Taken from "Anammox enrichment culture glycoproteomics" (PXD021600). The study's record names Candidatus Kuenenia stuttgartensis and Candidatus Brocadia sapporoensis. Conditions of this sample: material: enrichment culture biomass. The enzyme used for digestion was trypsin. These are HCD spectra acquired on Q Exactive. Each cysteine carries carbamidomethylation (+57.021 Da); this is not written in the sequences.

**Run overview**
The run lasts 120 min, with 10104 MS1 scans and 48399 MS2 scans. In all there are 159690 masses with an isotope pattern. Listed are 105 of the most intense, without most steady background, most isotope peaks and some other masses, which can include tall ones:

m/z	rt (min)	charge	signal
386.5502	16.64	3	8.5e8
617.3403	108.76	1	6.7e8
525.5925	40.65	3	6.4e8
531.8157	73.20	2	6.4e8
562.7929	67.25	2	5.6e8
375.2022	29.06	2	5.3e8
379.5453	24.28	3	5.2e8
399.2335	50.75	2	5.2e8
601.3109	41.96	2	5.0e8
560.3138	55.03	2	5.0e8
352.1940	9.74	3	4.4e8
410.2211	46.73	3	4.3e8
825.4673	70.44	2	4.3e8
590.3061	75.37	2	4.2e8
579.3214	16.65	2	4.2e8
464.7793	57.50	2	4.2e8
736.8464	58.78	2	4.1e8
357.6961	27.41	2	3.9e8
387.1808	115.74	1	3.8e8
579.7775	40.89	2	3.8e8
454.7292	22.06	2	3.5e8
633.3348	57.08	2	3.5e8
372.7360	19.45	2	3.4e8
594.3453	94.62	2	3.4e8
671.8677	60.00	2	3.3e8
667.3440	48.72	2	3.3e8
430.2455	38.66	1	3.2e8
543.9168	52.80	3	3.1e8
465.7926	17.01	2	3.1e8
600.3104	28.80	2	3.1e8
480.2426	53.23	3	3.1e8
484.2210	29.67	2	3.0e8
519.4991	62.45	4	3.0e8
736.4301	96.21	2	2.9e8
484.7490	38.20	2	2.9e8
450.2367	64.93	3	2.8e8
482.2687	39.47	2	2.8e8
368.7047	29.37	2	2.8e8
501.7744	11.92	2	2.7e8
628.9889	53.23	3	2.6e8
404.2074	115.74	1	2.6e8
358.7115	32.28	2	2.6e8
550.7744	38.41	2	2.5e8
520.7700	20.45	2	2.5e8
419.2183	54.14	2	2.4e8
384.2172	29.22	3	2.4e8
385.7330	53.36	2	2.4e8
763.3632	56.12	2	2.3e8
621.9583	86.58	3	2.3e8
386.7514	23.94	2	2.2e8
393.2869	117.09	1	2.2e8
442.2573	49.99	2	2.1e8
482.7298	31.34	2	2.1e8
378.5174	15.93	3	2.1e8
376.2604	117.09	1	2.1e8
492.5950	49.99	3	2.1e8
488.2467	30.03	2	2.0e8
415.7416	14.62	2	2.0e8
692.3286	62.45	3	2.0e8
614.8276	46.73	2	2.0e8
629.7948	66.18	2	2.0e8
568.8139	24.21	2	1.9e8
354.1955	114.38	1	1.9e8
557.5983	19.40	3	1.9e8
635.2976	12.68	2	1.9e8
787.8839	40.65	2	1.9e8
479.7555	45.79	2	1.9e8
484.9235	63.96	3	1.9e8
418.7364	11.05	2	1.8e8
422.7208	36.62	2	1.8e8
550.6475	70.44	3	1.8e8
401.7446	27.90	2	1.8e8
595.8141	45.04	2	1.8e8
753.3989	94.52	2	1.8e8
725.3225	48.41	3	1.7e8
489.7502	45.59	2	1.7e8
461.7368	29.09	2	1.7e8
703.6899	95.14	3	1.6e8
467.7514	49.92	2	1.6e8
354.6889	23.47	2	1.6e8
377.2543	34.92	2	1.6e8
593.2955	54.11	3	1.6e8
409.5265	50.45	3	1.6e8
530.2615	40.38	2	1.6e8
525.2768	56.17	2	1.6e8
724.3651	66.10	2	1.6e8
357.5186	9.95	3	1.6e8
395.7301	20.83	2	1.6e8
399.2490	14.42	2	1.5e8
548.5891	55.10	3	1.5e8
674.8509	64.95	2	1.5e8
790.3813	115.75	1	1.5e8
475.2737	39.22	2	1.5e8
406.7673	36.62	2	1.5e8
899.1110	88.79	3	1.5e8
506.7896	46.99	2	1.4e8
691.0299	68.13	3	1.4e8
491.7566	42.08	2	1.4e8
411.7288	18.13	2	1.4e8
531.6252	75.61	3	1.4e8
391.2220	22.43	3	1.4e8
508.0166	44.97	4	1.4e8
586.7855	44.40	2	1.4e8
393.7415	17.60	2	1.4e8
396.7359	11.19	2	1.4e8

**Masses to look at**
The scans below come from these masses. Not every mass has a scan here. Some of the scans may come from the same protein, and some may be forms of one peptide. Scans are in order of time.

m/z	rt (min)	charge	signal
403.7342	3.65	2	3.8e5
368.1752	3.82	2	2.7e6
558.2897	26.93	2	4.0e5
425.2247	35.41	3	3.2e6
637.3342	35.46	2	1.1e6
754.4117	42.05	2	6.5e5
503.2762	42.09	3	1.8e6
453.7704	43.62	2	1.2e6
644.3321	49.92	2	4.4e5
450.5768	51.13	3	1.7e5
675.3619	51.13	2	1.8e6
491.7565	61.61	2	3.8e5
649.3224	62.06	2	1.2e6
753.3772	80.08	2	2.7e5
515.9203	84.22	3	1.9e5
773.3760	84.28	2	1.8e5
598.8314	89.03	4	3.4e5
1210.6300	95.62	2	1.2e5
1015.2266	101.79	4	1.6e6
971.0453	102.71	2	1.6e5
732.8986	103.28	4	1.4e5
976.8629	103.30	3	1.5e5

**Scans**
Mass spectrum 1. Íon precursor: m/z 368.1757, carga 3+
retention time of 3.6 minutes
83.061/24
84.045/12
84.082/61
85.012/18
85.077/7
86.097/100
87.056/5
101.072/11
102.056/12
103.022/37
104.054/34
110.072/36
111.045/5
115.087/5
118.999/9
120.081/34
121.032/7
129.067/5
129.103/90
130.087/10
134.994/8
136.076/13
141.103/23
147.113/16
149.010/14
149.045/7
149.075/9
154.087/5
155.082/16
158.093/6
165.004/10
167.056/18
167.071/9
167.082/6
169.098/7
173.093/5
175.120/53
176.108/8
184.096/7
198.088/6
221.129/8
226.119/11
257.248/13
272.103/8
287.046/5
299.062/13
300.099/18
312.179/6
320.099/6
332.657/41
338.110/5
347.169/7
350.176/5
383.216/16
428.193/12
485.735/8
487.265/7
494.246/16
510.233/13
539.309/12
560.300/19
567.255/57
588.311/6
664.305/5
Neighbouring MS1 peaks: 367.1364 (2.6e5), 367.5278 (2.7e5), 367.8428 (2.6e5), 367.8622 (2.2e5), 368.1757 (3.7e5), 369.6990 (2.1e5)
Matches: {"MQSSEGVAHR as its M+1 isotope": "low, 60%", "other": "low, 40%"}
Source protein: FAD:protein FMN transferase (apbE, Q1Q6M7, Kuenenia stuttgartiensis), if the peptide is right
Annotation: 84.05 (Imm-E-H2O); 101.07 (Imm-Q); 102.06 (Imm-E); 104.05 (Imm-M); 110.07 (Imm-H); 158.09 (y1-NH3+); 175.12 (y1+); 312.18 (y2+); 383.22 (y3+); 539.31 (y5+)

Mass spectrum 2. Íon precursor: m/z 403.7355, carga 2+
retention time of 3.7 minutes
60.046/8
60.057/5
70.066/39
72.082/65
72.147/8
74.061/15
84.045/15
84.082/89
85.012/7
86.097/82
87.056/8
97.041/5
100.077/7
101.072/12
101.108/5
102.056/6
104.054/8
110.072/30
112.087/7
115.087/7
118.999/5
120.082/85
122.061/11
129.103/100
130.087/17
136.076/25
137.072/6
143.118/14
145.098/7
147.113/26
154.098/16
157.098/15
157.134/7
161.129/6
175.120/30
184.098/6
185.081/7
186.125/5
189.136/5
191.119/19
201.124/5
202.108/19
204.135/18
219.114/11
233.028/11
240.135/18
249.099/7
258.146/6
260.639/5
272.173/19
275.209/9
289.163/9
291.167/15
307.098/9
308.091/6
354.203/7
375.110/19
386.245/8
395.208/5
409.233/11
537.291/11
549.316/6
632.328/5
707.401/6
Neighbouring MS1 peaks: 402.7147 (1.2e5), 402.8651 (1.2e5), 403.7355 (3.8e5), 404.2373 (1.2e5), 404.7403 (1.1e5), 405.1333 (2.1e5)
Matches: {"VGIQHPR": "fairly high, 95%"}
Source protein: FAD:protein FMN transferase (apbE, Q1Q6M7, Kuenenia stuttgartiensis)
Annotation: 70.07 (Imm-P); 72.08 (Imm-V); 84.05 (Imm-Q-NH3); 86.10 (Imm-L/I); 101.07 (Imm-Q); 110.07 (Imm-H); 112.09 (Imm-R-NH3); 129.10 (a2+); 157.10 (b2+); 175.12 (y1+); 260.64 (y4-NH3++); 272.17 (y2+); 354.20 (y6++); 409.23 (y3+); 537.29 (y4+); 707.40 (y6+)

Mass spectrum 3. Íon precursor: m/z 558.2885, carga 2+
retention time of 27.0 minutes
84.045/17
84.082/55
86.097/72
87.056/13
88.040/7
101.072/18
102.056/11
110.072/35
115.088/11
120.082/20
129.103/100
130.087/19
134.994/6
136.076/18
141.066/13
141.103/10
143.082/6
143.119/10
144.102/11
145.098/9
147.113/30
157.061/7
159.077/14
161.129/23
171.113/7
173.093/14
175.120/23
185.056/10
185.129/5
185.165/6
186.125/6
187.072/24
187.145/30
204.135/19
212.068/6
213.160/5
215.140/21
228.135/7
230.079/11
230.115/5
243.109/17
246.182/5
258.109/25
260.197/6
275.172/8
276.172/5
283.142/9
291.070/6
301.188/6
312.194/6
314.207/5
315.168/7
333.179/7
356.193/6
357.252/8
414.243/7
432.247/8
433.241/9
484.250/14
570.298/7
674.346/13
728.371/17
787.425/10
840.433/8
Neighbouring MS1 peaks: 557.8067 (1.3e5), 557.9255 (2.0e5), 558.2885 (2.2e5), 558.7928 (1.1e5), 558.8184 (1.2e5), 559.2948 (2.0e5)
Matches: {"ADAALNQVEGK": "high, 99%"}
Source protein: UspA domain-containing protein (KsCSTR_29220, Q1Q5U2, Kuenenia stuttgartiensis)
Annotation: 84.05 (Imm-E-H2O); 84.08 (Imm-K-NH3); 86.10 (Imm-L/I); 87.06 (Imm-N); 88.04 (Imm-D); 101.07 (Imm-Q); 102.06 (Imm-E); 129.10 (y1-H2O+); 130.09 (y1-NH3+); 147.11 (y1+); 159.08 (a2+); 186.13 (y2-H2O+); 187.07 (b2+); 204.14 (y2+); 230.12 (a3+); 258.11 (b3+); 315.17 (y3-H2O+); 333.18 (y3+); 356.19 (int. LNQ); 432.25 (y4+); 674.35 (y6+)

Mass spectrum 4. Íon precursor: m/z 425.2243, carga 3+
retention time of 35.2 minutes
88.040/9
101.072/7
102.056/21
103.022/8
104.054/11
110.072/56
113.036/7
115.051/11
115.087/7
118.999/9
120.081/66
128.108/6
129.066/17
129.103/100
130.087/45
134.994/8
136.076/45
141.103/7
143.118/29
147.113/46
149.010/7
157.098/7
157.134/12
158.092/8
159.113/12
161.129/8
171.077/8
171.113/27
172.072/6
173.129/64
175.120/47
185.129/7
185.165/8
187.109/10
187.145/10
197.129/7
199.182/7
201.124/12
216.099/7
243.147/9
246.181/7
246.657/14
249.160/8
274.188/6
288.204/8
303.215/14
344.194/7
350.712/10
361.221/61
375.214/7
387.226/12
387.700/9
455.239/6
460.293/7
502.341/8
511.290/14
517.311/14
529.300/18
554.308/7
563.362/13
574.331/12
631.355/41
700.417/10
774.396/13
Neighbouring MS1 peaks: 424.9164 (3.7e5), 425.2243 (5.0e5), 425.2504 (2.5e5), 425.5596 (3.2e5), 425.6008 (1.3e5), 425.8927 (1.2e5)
Matches: {"TNDGSVHGLFVK": "high, 99%"}
Source protein: UspA domain-containing protein (KsCSTR_29220, Q1Q5U2, Kuenenia stuttgartiensis)
Annotation: 88.04 (Imm-D); 110.07 (Imm-H); 120.08 (Imm-F); 129.10 (y1-H2O+); 130.09 (y1-NH3+); 147.11 (y1+); 197.13 (y3++); 216.10 (b2+); 246.18 (y2+); 350.71 (y6++); 455.24 (int. HGLF); 563.36 (y5+); 700.42 (y6+)
Probable co-eluting peptide: KLAESIGGGVSVR, charge 3, m/z 424.92; its peaks: 175.12 (y1+); 274.19 (y2+); 361.22 (y3+); 460.29 (y4+); 517.31 (y5+); 529.30 (b5+); 574.33 (y6+); 631.36 (y7+)

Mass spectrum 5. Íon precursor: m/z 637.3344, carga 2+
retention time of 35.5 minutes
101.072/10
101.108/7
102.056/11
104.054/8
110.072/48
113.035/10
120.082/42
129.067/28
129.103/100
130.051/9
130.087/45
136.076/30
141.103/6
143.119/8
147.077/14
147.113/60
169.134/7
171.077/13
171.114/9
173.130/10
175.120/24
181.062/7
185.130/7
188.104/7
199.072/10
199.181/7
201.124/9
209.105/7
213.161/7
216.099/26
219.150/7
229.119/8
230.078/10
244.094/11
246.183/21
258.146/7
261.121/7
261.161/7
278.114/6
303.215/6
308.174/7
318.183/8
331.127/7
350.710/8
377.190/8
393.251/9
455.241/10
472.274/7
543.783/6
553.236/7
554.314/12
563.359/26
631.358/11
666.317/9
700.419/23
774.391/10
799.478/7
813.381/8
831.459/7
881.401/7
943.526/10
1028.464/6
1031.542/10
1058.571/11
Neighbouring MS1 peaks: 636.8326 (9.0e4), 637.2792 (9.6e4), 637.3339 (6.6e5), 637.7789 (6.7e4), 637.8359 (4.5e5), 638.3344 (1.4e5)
Same neutral mass as scan 4, at another charge and at about the same time. Shared peaks include that scan's b2+, y1+, y2+, y5+, y6+ and y6++.
Matches: {"TNDGSVHGLFVK": "high, 99%"}
Source protein: UspA domain-containing protein (KsCSTR_29220, Q1Q5U2, Kuenenia stuttgartiensis)
Annotation: 101.11 (Imm-K); 110.07 (Imm-H); 120.08 (Imm-F); 129.10 (y1-H2O+); 130.09 (y1-NH3+); 143.12 (int. GL-CO); 147.11 (y1+); 171.11 (int. GL); 188.10 (a2+); 199.07 (b2-NH3+); 216.10 (b2+); 230.08 (int. ND); 246.18 (y2+); 261.16 (int. LF); 308.17 (int. HGL); 318.18 (int. GLF); 331.13 (b3+); 350.71 (y6++); 393.25 (y3+); 455.24 (int. HGLF); 472.27 (y9++); 563.36 (y5+); 700.42 (y6+); 799.48 (y7+); 881.40 (b9+); 943.53 (y9+); 1058.57 (y10+)

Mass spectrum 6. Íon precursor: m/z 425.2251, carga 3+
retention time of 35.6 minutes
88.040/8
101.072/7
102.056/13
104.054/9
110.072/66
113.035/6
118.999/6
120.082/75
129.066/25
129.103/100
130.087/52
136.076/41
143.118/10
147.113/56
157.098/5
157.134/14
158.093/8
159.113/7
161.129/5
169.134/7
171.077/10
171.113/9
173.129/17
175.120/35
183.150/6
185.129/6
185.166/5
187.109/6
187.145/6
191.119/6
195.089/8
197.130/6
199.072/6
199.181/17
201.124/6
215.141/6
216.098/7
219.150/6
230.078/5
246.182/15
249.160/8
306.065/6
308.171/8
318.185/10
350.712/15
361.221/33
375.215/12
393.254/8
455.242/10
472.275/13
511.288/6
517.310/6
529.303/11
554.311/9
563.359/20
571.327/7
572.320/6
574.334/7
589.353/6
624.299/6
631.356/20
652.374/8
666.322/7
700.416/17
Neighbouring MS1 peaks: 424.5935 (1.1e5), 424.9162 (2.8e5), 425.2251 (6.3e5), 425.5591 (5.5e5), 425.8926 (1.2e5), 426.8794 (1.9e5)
The same neutral mass as scan 5, in a different charge state and at about the same time. Shared peaks include scan 5's b2+, y1+, y2+, y3+, y5+, y6+, y6++ and y9++.
Matches: {"TNDGSVHGLFVK": "high, 99%"}
Source protein: UspA domain-containing protein (KsCSTR_29220, Q1Q5U2, Kuenenia stuttgartiensis)
Annotation: 88.04 (Imm-D); 110.07 (Imm-H); 120.08 (Imm-F); 129.10 (y1-H2O+); 130.09 (y1-NH3+); 147.11 (y1+); 197.13 (y3++); 199.07 (b2-NH3+); 216.10 (b2+); 246.18 (y2+); 308.17 (int. HGL); 318.19 (int. GLF); 350.71 (y6++); 393.25 (y3+); 455.24 (int. HGLF); 472.28 (y9++); 563.36 (y5+); 700.42 (y6+)

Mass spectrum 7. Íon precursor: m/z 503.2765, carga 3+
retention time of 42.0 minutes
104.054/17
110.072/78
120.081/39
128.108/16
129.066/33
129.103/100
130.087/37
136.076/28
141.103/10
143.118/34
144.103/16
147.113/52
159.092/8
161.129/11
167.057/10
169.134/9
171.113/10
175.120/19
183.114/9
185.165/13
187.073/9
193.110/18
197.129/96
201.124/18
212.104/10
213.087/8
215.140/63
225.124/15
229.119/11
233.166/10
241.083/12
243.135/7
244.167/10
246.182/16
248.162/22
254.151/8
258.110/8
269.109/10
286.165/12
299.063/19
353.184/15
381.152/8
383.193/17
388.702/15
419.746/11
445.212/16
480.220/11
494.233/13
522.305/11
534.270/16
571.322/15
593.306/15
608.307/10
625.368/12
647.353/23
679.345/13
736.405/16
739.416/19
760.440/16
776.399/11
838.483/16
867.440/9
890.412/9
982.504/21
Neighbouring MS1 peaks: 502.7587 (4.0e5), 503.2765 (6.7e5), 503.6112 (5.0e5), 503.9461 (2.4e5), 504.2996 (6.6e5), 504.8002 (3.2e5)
Matches: {"EIQEGIVNHEIVK": "high, 99%"}
Source protein: UspA domain-containing protein (KsCSTR_29220, Q1Q5U2, Kuenenia stuttgartiensis)
Annotation: 110.07 (Imm-H); 129.10 (y1-H2O+); 130.09 (y1-NH3+); 147.11 (y1+); 215.14 (a2+); 225.12 (b2-H2O+); 243.14 (b2+); 246.18 (y2+); 353.18 (b3-H2O+); 381.15 (int. NHE); 419.75 (y7++); 480.22 (int. VNHE); 625.37 (y5+); 739.42 (y6+); 838.48 (y7+)

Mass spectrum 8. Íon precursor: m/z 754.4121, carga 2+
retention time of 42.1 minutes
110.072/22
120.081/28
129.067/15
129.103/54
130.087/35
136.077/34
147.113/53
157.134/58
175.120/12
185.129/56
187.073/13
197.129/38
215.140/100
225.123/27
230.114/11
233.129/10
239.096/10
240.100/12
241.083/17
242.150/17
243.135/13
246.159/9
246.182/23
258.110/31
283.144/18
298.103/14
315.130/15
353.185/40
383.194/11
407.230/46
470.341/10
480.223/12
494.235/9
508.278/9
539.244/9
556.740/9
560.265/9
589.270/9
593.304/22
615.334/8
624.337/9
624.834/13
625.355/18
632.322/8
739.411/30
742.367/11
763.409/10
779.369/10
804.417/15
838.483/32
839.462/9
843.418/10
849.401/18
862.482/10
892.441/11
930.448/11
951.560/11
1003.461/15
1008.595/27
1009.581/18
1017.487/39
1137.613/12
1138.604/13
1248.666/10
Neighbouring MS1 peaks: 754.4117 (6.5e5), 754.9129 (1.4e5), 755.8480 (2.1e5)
Same neutral mass as scan 7, in a different charge state and at about the same time. Shared peaks include that scan's b2+, y1+, y2+, y6+ and y7+.
Matches: {"EIQEGIVNHEIVK": "high, 99%"}
Source protein: UspA domain-containing protein (KsCSTR_29220, Q1Q5U2, Kuenenia stuttgartiensis)
Annotation: 110.07 (Imm-H); 129.10 (y1-H2O+); 130.09 (y1-NH3+); 147.11 (y1+); 215.14 (a2+); 225.12 (b2-H2O+); 243.14 (b2+); 246.18 (y2+); 315.13 (int. QEG); 353.19 (b3-H2O+); 480.22 (int. VNHE); 494.24 (int. NHEI); 539.24 (b5-H2O+); 624.34 (y11-H2O++); 624.83 (y11-NH3++); 739.41 (y6+); 838.48 (y7+); 951.56 (y8+); 1008.60 (y9+); 1137.61 (y10+); 1248.67 (y11-NH3+)

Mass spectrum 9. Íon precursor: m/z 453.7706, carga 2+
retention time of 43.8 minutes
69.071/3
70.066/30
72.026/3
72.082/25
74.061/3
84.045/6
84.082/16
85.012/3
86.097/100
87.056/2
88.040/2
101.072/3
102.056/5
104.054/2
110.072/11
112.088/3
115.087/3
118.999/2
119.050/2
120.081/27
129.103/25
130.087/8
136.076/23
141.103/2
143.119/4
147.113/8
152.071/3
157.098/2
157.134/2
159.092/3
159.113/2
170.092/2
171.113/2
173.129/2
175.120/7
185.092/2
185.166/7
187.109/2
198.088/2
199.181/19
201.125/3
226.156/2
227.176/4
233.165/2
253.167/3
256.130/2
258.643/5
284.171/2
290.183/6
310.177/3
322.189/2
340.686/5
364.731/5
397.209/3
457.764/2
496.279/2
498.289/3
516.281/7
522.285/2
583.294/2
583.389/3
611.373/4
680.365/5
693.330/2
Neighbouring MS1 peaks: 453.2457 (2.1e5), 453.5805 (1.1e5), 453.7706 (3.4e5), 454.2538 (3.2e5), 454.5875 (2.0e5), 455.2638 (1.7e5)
Matches: {"LLPSVSYK": "medium, 65%", "other": "very low, 35%"}
Source protein: FAD:protein FMN transferase (apbE, Q1Q6M7, Kuenenia stuttgartiensis), if the peptide is right
Annotation: 70.07 (Imm-P); 72.08 (Imm-V); 84.08 (Imm-K-NH3); 86.10 (Imm-L/I); 129.10 (y1-H2O+); 130.09 (y1-NH3+); 136.08 (Imm-Y); 147.11 (y1+); 157.10 (int. PS-CO); 159.11 (int. SV-CO); 185.09 (int. PS); 187.11 (int. SV); 199.18 (a2+); 227.18 (b2+); 310.18 (y2+); 340.69 (y6++); 397.21 (y3+); 496.28 (y4+); 680.37 (y6+)

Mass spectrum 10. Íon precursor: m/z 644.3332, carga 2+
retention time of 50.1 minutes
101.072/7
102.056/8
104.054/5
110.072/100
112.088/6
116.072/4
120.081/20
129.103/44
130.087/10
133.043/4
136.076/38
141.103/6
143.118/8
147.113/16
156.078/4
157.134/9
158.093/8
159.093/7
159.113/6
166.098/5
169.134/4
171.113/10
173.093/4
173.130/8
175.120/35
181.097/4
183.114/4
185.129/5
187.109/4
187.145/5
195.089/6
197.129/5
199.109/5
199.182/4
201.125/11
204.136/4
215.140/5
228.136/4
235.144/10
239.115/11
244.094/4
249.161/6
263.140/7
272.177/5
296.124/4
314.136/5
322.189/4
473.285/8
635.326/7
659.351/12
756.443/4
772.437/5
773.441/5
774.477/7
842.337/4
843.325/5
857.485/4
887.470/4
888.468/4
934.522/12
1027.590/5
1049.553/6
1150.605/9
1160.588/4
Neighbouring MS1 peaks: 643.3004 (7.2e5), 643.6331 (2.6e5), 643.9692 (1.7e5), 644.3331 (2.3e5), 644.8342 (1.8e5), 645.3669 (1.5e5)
Matches: {"HTDCPLLLYR": "high, 99%"}
Source protein: UspA domain-containing protein (KsCSTR_29220, Q1Q5U2, Kuenenia stuttgartiensis)
Annotation: 110.07 (Imm-H); 112.09 (Imm-R-NH3); 133.04 (Imm-C(cam)); 136.08 (Imm-Y); 158.09 (y1-NH3+); 175.12 (y1+); 239.12 (b2+); 635.33 (precursor-H2O++); 934.52 (y7+); 1049.55 (y8+); 1150.61 (y9+)

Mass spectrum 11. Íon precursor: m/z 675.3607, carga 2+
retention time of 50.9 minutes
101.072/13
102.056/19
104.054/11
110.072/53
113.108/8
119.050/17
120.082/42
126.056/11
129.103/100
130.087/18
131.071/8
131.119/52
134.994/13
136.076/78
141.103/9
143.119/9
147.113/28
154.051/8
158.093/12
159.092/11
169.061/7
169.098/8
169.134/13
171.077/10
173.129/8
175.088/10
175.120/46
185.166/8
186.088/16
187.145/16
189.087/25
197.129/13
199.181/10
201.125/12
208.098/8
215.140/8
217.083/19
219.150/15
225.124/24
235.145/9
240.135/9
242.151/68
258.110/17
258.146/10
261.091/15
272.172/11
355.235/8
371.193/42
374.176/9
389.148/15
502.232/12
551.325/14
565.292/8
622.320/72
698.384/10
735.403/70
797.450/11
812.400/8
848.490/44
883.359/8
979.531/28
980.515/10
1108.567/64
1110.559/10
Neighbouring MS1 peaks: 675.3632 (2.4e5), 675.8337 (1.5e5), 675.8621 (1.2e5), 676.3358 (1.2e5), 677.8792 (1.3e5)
Matches: {"LQEMILGSTTTR": "high, 99%"}
Source protein: UspA domain-containing protein (KsCSTR_29220, Q1Q5U2, Kuenenia stuttgartiensis)
Annotation: 101.07 (Imm-Q); 102.06 (Imm-E); 104.05 (Imm-M); 158.09 (y1-NH3+); 175.12 (y1+); 225.12 (b2-NH3+); 240.14 (int. LGS-H2O); 242.15 (b2+); 258.15 (int. LGS); 371.19 (b3+); 374.18 (int. EMI); 389.15 (int. QEM); 502.23 (b4+); 565.29 (y5+); 622.32 (y6+); 735.40 (y7+); 848.49 (y8+); 979.53 (y9+); 1108.57 (y10+)

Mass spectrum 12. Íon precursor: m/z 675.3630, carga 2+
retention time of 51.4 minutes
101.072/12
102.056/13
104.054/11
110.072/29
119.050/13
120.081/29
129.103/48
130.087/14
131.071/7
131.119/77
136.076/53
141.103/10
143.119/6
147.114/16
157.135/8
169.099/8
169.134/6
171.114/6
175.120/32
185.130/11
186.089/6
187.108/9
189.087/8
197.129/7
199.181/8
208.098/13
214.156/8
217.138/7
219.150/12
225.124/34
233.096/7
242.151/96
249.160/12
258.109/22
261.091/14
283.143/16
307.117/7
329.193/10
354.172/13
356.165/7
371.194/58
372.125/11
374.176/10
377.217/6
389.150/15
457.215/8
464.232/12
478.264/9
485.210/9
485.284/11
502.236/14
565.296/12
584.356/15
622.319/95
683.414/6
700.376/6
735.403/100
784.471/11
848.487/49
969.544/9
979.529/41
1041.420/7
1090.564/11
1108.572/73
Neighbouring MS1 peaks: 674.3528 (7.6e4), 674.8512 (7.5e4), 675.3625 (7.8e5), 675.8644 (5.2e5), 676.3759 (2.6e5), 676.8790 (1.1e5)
Same precursor as scan 11 and at about the same time. The peaks in common include that scan's b4+, y1+, y5+, y6+, y7+, y8+, y9+ and y10+.
Matches: {"LQEMILGSTTTR": "high, 99%"}
Source protein: UspA domain-containing protein (KsCSTR_29220, Q1Q5U2, Kuenenia stuttgartiensis)
Annotation: 101.07 (Imm-Q); 102.06 (Imm-E); 104.05 (Imm-M); 143.12 (int. LG-CO); 171.11 (int. LG); 175.12 (y1+); 189.09 (int. ST); 214.16 (a2+); 225.12 (b2-NH3+); 233.10 (int. EM-CO); 242.15 (b2+); 258.11 (int. QE); 261.09 (int. EM); 356.17 (int. EMI-H2O); 371.19 (b3+); 374.18 (int. EMI); 377.22 (y3+); 389.15 (int. QEM); 478.26 (y4+); 485.21 (b4-NH3+); 502.24 (b4+); 565.30 (y5+); 622.32 (y6+); 735.40 (y7+); 848.49 (y8+); 979.53 (y9+); 1090.56 (y10-H2O+); 1108.57 (y10+)

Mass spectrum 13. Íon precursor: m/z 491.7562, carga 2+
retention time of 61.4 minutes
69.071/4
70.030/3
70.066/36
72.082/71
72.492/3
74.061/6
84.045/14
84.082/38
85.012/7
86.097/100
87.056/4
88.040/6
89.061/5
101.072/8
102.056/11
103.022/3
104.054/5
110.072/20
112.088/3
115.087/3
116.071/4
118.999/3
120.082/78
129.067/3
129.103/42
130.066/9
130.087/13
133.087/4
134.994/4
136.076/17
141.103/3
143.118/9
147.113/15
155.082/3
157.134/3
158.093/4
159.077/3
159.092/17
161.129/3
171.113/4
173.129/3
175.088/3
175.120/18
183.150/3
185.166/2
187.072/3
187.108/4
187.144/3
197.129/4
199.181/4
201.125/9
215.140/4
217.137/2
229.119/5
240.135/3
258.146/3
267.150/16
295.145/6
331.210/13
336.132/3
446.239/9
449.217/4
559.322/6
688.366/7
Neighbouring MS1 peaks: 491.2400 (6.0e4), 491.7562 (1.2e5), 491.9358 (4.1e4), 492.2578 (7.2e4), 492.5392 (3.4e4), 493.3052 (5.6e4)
Matches: {"FFEIN(deam)GVR": "medium, 70%", "other": "very low, 30%"}
Source protein: FAD:protein FMN transferase (apbE, Q1Q6M7, Kuenenia stuttgartiensis), if the peptide is right
Annotation: 72.08 (Imm-V); 84.05 (Imm-E-H2O); 86.10 (Imm-L/I); 102.06 (Imm-E); 112.09 (Imm-R-NH3); 120.08 (Imm-F); 158.09 (y1-NH3+); 175.12 (y1+); 201.13 (int. IN(deam)-CO); 229.12 (int. IN(deam)); 267.15 (a2+); 295.15 (b2+); 331.21 (y3+); 446.24 (y4+); 559.32 (y5+); 688.37 (y6+)

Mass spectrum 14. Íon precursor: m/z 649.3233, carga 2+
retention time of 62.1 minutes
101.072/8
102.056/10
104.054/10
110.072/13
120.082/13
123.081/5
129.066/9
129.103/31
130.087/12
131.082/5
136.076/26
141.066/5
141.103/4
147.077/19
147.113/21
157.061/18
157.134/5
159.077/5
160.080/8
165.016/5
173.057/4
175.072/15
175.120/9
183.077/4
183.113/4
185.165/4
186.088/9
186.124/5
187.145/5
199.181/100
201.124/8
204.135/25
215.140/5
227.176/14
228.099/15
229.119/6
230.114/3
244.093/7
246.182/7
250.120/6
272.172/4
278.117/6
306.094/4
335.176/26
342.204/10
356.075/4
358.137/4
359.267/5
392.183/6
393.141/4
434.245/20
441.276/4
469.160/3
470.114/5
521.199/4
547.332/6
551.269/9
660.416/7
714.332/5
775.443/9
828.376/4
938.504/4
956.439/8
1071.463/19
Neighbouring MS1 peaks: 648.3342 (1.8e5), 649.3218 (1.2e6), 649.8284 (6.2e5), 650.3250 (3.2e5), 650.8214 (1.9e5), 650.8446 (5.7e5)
Matches: {"SSANYDLIVMGK": "fairly high, 90%"}
Source protein: UspA domain-containing protein (KsCSTR_29220, Q1Q5U2, Kuenenia stuttgartiensis)
Annotation: 104.05 (Imm-M); 129.10 (y1-H2O+); 130.09 (y1-NH3+); 136.08 (Imm-Y); 147.08 (a2+); 147.11 (y1+); 157.06 (b2-H2O+); 175.07 (b2+); 186.12 (y2-H2O+); 204.14 (y2+); 228.10 (b3-H2O+); 335.18 (y3+); 342.20 (int. DLI); 392.18 (int. YDL); 393.14 (int. NYD); 434.25 (y4+); 441.28 (int. DLIV); 547.33 (y5+); 660.42 (y6+); 775.44 (y7+); 938.50 (y8+)

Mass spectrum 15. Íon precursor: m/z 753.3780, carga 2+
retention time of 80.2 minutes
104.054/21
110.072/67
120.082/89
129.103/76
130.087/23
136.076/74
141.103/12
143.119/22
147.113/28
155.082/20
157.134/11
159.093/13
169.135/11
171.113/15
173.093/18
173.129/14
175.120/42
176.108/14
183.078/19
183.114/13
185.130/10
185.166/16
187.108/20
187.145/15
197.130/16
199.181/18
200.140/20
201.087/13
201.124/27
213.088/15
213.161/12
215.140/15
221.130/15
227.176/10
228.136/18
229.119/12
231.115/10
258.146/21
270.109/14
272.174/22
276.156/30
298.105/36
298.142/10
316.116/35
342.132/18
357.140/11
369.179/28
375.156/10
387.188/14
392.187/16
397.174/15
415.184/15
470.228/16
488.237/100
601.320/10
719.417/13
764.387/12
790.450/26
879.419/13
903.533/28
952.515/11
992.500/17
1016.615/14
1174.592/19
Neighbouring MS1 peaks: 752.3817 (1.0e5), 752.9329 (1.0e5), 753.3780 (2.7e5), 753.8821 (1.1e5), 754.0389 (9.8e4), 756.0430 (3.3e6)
Matches: {"EADVVLDYLPDEK": "high, 99%"}
Source protein: Dissimilatory sulfite reductase (Desulfoviridin), alpha and beta subunits (asrC, Q1Q5M8, Kuenenia stuttgartiensis)
Annotation: 129.10 (y1-H2O+); 130.09 (y1-NH3+); 136.08 (Imm-Y); 147.11 (y1+); 173.09 (a2+); 183.08 (b2-H2O+); 201.09 (b2+); 258.15 (y2-H2O+); 276.16 (y2+); 298.11 (b3-H2O+); 316.12 (b3+); 342.13 (int. PDE); 387.19 (a4+); 397.17 (b4-H2O+); 415.18 (b4+); 470.23 (y4-H2O+); 488.24 (y4+); 601.32 (y5+); 764.39 (y6+); 879.42 (y7+); 992.50 (y8+)

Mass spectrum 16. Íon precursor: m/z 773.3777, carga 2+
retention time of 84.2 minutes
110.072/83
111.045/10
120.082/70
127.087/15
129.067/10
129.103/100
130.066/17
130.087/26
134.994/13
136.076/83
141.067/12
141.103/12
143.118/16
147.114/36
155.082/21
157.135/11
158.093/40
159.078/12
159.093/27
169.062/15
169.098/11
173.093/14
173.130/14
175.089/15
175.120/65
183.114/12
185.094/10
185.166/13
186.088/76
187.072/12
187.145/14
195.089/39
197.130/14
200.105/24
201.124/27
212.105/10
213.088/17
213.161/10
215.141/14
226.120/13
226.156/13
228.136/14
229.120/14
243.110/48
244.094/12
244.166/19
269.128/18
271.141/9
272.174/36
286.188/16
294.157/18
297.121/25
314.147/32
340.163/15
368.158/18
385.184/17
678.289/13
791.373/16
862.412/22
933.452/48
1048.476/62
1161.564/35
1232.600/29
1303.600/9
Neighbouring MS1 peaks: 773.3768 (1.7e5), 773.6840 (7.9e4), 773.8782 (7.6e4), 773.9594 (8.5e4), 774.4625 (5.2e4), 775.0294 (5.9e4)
Matches: {"NAGAAIDAALNEMER": "fairly high, 90%"}
Source protein: FAD:protein FMN transferase (apbE, Q1Q6M7, Kuenenia stuttgartiensis)
Annotation: 158.09 (a2+); 169.06 (b2-NH3+); 175.12 (y1+); 186.09 (b2+); 200.11 (int. AGA); 243.11 (b3+); 271.14 (int. AGAA); 297.12 (b4-NH3+); 314.15 (b4+); 368.16 (b5-NH3+); 385.18 (b5+); 678.29 (y5+); 791.37 (y6+); 862.41 (y7+); 933.45 (y8+); 1048.48 (y9+); 1161.56 (y10+); 1232.60 (y11+)

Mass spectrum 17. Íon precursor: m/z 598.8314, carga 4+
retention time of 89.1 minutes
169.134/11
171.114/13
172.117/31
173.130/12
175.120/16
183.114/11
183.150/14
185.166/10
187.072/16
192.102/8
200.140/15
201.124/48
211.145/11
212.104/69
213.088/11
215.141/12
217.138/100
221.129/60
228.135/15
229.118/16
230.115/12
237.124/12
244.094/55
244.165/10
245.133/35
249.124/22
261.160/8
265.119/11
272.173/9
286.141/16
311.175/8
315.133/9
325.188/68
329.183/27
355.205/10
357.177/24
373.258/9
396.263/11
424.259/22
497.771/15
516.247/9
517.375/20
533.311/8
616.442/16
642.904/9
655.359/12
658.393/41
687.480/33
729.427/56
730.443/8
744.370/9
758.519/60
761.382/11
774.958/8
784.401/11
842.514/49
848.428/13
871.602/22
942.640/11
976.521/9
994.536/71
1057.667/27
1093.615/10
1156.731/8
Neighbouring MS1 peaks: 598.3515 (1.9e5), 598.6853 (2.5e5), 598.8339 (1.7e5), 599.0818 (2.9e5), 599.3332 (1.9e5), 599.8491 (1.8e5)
Matches: {"TFLDGLNLTPNIVPIEGKDHAK": "fairly high, 90%"}
Source protein: UspA domain-containing protein (KsCSTR_29220, Q1Q5U2, Kuenenia stuttgartiensis)
Annotation: 200.14 (y2-H2O+); 201.12 (y2-NH3+); 221.13 (a2+); 249.12 (b2+); 286.14 (int. LDG); 311.18 (int. NLT-H2O); 325.19 (int. PNI); 329.18 (int. NLT); 355.21 (y3+); 424.26 (int. PNIV); 497.77 (y9++); 516.25 (b5-H2O+); 655.36 (y6+); 744.37 (b7-NH3+); 761.38 (b7+); 784.40 (y7+); 976.52 (y9-H2O+); 994.54 (y9+); 1093.62 (y10+)

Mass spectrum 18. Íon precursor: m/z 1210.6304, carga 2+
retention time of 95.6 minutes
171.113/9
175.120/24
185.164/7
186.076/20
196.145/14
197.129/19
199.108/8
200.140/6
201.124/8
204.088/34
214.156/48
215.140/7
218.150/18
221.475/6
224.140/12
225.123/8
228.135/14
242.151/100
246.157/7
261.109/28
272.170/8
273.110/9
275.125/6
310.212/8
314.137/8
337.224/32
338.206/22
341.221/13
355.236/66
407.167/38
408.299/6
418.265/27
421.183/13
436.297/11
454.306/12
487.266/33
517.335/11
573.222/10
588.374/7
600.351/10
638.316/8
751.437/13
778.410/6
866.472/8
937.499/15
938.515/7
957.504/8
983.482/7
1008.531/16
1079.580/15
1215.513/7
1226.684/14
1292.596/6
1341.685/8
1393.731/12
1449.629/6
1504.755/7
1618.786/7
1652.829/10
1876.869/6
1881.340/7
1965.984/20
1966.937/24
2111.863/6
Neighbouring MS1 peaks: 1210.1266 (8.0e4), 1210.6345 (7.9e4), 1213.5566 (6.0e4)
Matches: {"QIIVPTDGSDNSLAAADYAVSIAK as its M+1 isotope": "high, 99%"}
Source protein: UspA domain-containing protein (KsCSTR_29220, Q1Q5U2, Kuenenia stuttgartiensis)
Annotation: 171.11 (int. AV); 197.13 (int. VP); 199.11 (int. PT); 200.14 (y2-H2O+); 201.12 (y2-NH3+); 214.16 (a2+); 218.15 (y2+); 224.14 (b2-H2O+); 225.12 (b2-NH3+); 242.15 (b2+); 310.21 (int. IVP); 314.14 (int. PTD); 337.22 (b3-H2O+); 338.21 (b3-NH3+); 355.24 (b3+); 418.27 (y4+); 436.30 (b4-H2O+); 454.31 (b4+); 517.34 (y5+); 573.22 (int. PTDGSD); 588.37 (y6+); 751.44 (y7+); 866.47 (y8+); 937.50 (y9+); 983.48 (y20++); 1008.53 (y10+); 1079.58 (y11+); 1393.73 (y14+); 1652.83 (y17+)

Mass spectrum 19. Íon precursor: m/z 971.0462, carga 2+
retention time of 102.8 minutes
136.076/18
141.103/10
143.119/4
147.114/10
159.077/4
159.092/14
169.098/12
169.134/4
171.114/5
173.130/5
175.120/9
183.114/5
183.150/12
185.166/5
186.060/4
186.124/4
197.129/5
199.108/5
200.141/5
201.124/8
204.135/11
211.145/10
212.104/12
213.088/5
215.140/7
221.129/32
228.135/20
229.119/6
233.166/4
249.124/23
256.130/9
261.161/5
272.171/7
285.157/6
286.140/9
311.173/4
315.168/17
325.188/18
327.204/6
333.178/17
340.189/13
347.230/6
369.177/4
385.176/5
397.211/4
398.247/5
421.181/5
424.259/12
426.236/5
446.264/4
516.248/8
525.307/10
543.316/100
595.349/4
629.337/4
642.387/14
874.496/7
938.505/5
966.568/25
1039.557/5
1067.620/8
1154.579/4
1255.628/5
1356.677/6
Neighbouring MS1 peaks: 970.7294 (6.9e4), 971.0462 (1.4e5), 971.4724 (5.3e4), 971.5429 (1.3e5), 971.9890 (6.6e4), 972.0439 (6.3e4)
Compared with scan 17, this peptide measures about 451.22 Da lighter. Recurring here: scan 17's b2+. Shifted by that mass: that scan's y6+ to 204.14 (y2+ here), y7+ to 333.18 (y3+ here), y9+ to 543.32 (y5+ here), y10+ to 642.39 (y6+ here).
Matches: {"TFLDGLNLTPNIVPIEGK": "high, 99%"}
Source protein: UspA domain-containing protein (KsCSTR_29220, Q1Q5U2, Kuenenia stuttgartiensis)
Annotation: 143.12 (int. GL-CO); 147.11 (y1+); 169.13 (int. VP-CO); 171.11 (int. GL); 183.15 (int. PI-CO); 186.12 (y2-H2O+); 197.13 (int. VP); 199.11 (int. TP); 200.14 (int. LN-CO); 201.12 (int. LD-CO); 204.14 (y2+); 211.15 (int. PI); 212.10 (int. PN); 215.14 (int. LT); 221.13 (a2+); 228.14 (int. LN); 229.12 (int. LD); 233.17 (int. FL-CO); 249.12 (b2+); 261.16 (int. FL); 285.16 (int. GLN); 286.14 (int. LDG); 315.17 (y3-H2O+); 325.19 (int. PNI); 327.20 (int. NIV); 333.18 (y3+); 340.19 (int. PIE); 397.21 (int. PIEG); 424.26 (int. PNIV); 426.24 (int. NLTP); 446.26 (y4+); 516.25 (b5-H2O+); 525.31 (y5-H2O+); 543.32 (y5+); 629.34 (b6-H2O+); 642.39 (y6+); 966.57 (y9+); 1067.62 (y10+)

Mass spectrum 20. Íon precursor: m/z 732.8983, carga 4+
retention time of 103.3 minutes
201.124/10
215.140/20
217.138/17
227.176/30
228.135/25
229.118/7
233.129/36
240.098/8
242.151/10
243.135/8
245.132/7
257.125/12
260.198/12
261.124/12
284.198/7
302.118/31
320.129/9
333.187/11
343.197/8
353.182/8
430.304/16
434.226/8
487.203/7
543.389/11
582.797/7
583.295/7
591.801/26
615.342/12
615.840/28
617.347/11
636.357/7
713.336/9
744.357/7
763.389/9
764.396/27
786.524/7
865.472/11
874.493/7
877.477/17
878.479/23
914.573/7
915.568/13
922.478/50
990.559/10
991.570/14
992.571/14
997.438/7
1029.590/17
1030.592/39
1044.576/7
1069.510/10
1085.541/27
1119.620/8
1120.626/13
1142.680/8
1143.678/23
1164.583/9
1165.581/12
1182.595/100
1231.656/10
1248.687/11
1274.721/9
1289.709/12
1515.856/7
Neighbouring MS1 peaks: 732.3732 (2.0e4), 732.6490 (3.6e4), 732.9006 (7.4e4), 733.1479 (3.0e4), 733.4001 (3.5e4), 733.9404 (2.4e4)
Matches: {"ILAGPLIHDIGTSIGGMVPYGTFNQTVR as its M+1 isotope": "fairly high, 90%"}
Source protein: UspA domain-containing protein (KsCSTR_29220, Q1Q5U2, Kuenenia stuttgartiensis)
Annotation: 227.18 (b2+); 228.14 (int. IGG); 242.15 (int. LAG); 582.80 (y10-H2O++); 583.30 (y10-H2O++ isotope); 591.80 (y10++); 922.48 (y8+); 1085.54 (y9+); 1164.58 (y10-H2O+); 1165.58 (y10-H2O+ isotope); 1182.60 (y10+); 1515.86 (b16+)

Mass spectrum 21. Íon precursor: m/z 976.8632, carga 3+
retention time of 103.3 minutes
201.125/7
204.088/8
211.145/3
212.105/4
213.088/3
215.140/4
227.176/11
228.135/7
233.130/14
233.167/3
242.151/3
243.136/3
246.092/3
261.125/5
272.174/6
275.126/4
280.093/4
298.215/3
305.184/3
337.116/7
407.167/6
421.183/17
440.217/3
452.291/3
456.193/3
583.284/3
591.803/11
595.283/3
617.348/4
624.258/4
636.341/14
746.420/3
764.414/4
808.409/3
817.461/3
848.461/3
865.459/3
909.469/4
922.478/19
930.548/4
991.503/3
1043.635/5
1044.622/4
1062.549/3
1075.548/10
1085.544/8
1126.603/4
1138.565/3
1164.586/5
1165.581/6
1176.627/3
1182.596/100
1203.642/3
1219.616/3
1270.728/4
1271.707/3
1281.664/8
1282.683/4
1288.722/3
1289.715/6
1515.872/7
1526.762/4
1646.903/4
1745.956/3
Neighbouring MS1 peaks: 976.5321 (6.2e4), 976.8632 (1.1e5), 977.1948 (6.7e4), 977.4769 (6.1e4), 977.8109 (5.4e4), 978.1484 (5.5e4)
Matches: {"ILAGPLIHDIGTSIGGMVPYGTFNQTVR as its M+1 isotope": "high, 99%"}
Source protein: UspA domain-containing protein (KsCSTR_29220, Q1Q5U2, Kuenenia stuttgartiensis)
Annotation: 201.13 (int. SI); 211.15 (int. PL); 227.18 (b2+); 228.14 (int. IGG); 233.13 (int. PY-CO); 242.15 (int. LAG); 246.09 (int. GGM); 261.13 (int. PY); 298.22 (b3+); 452.29 (b5+); 583.28 (y10-NH3++); 591.80 (y10++); 617.35 (y5+); 764.41 (y6+); 865.46 (y7+); 922.48 (y8+); 930.55 (b9+); 1043.64 (b10+); 1085.54 (y9+); 1164.59 (y10-H2O+); 1165.58 (y10-NH3+); 1182.60 (y10+); 1270.73 (b13-H2O+); 1281.66 (y11+); 1288.72 (b13+); 1289.72 (b13+ isotope); 1515.87 (b16+); 1526.76 (y14+); 1646.90 (b17+); 1745.96 (b18+)

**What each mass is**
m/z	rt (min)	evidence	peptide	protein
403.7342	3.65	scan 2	VGIQHPR	apbE
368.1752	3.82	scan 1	MQSSEGVAHR as its M+1 isotope (uncertain)	apbE, if the peptide is right
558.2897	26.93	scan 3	ADAALNQVEGK	UspA domain-containing protein (Q1Q5U2)
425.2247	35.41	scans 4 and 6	TNDGSVHGLFVK	UspA domain-containing protein (Q1Q5U2)
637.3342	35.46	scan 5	TNDGSVHGLFVK	UspA domain-containing protein (Q1Q5U2)
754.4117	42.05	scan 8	EIQEGIVNHEIVK	UspA domain-containing protein (Q1Q5U2)
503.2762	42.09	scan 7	EIQEGIVNHEIVK	UspA domain-containing protein (Q1Q5U2)
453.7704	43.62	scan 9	LLPSVSYK (uncertain)	apbE, if the peptide is right
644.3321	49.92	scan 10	HTDCPLLLYR	UspA domain-containing protein (Q1Q5U2)
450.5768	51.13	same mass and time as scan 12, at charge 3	LQEMILGSTTTR	UspA domain-containing protein (Q1Q5U2)
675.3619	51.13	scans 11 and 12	LQEMILGSTTTR	UspA domain-containing protein (Q1Q5U2)
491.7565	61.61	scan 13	FFEIN(deam)GVR (uncertain)	apbE, if the peptide is right
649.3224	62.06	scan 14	SSANYDLIVMGK	UspA domain-containing protein (Q1Q5U2)
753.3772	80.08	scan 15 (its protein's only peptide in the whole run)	EADVVLDYLPDEK	asrC (rests on one peptide)
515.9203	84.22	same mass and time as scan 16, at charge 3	NAGAAIDAALNEMER	apbE
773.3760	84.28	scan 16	NAGAAIDAALNEMER	apbE
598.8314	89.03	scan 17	TFLDGLNLTPNIVPIEGKDHAK	UspA domain-containing protein (Q1Q5U2)
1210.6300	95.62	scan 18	QIIVPTDGSDNSLAAADYAVSIAK as its M+1 isotope	UspA domain-containing protein (Q1Q5U2)
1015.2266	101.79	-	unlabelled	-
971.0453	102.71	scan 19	TFLDGLNLTPNIVPIEGK	UspA domain-containing protein (Q1Q5U2)
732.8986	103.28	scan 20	ILAGPLIHDIGTSIGGMVPYGTFNQTVR as its M+1 isotope	UspA domain-containing protein (Q1Q5U2)
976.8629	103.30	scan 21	ILAGPLIHDIGTSIGGMVPYGTFNQTVR as its M+1 isotope	UspA domain-containing protein (Q1Q5U2)

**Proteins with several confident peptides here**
- Scans 2 and 16: 2 peptides of FAD:protein FMN transferase (apbE, Q1Q6M7, Kuenenia stuttgartiensis). These scans cover residues 275-289 and 448-454 of its 583 residues. Scans 1, 9 and 13 may belong here too.
- Scans 3, 4, 5, 6, 7, 8, 10, 11, 12, 14, 17, 18, 19, 20 and 21: 10 peptides of UspA domain-containing protein (KsCSTR_29220, Q1Q5U2, Kuenenia stuttgartiensis). These scans cover residues 4-39, 43-70, 77-87, 98-122, 211-232, 255-266 and 270-279 of its 279 residues.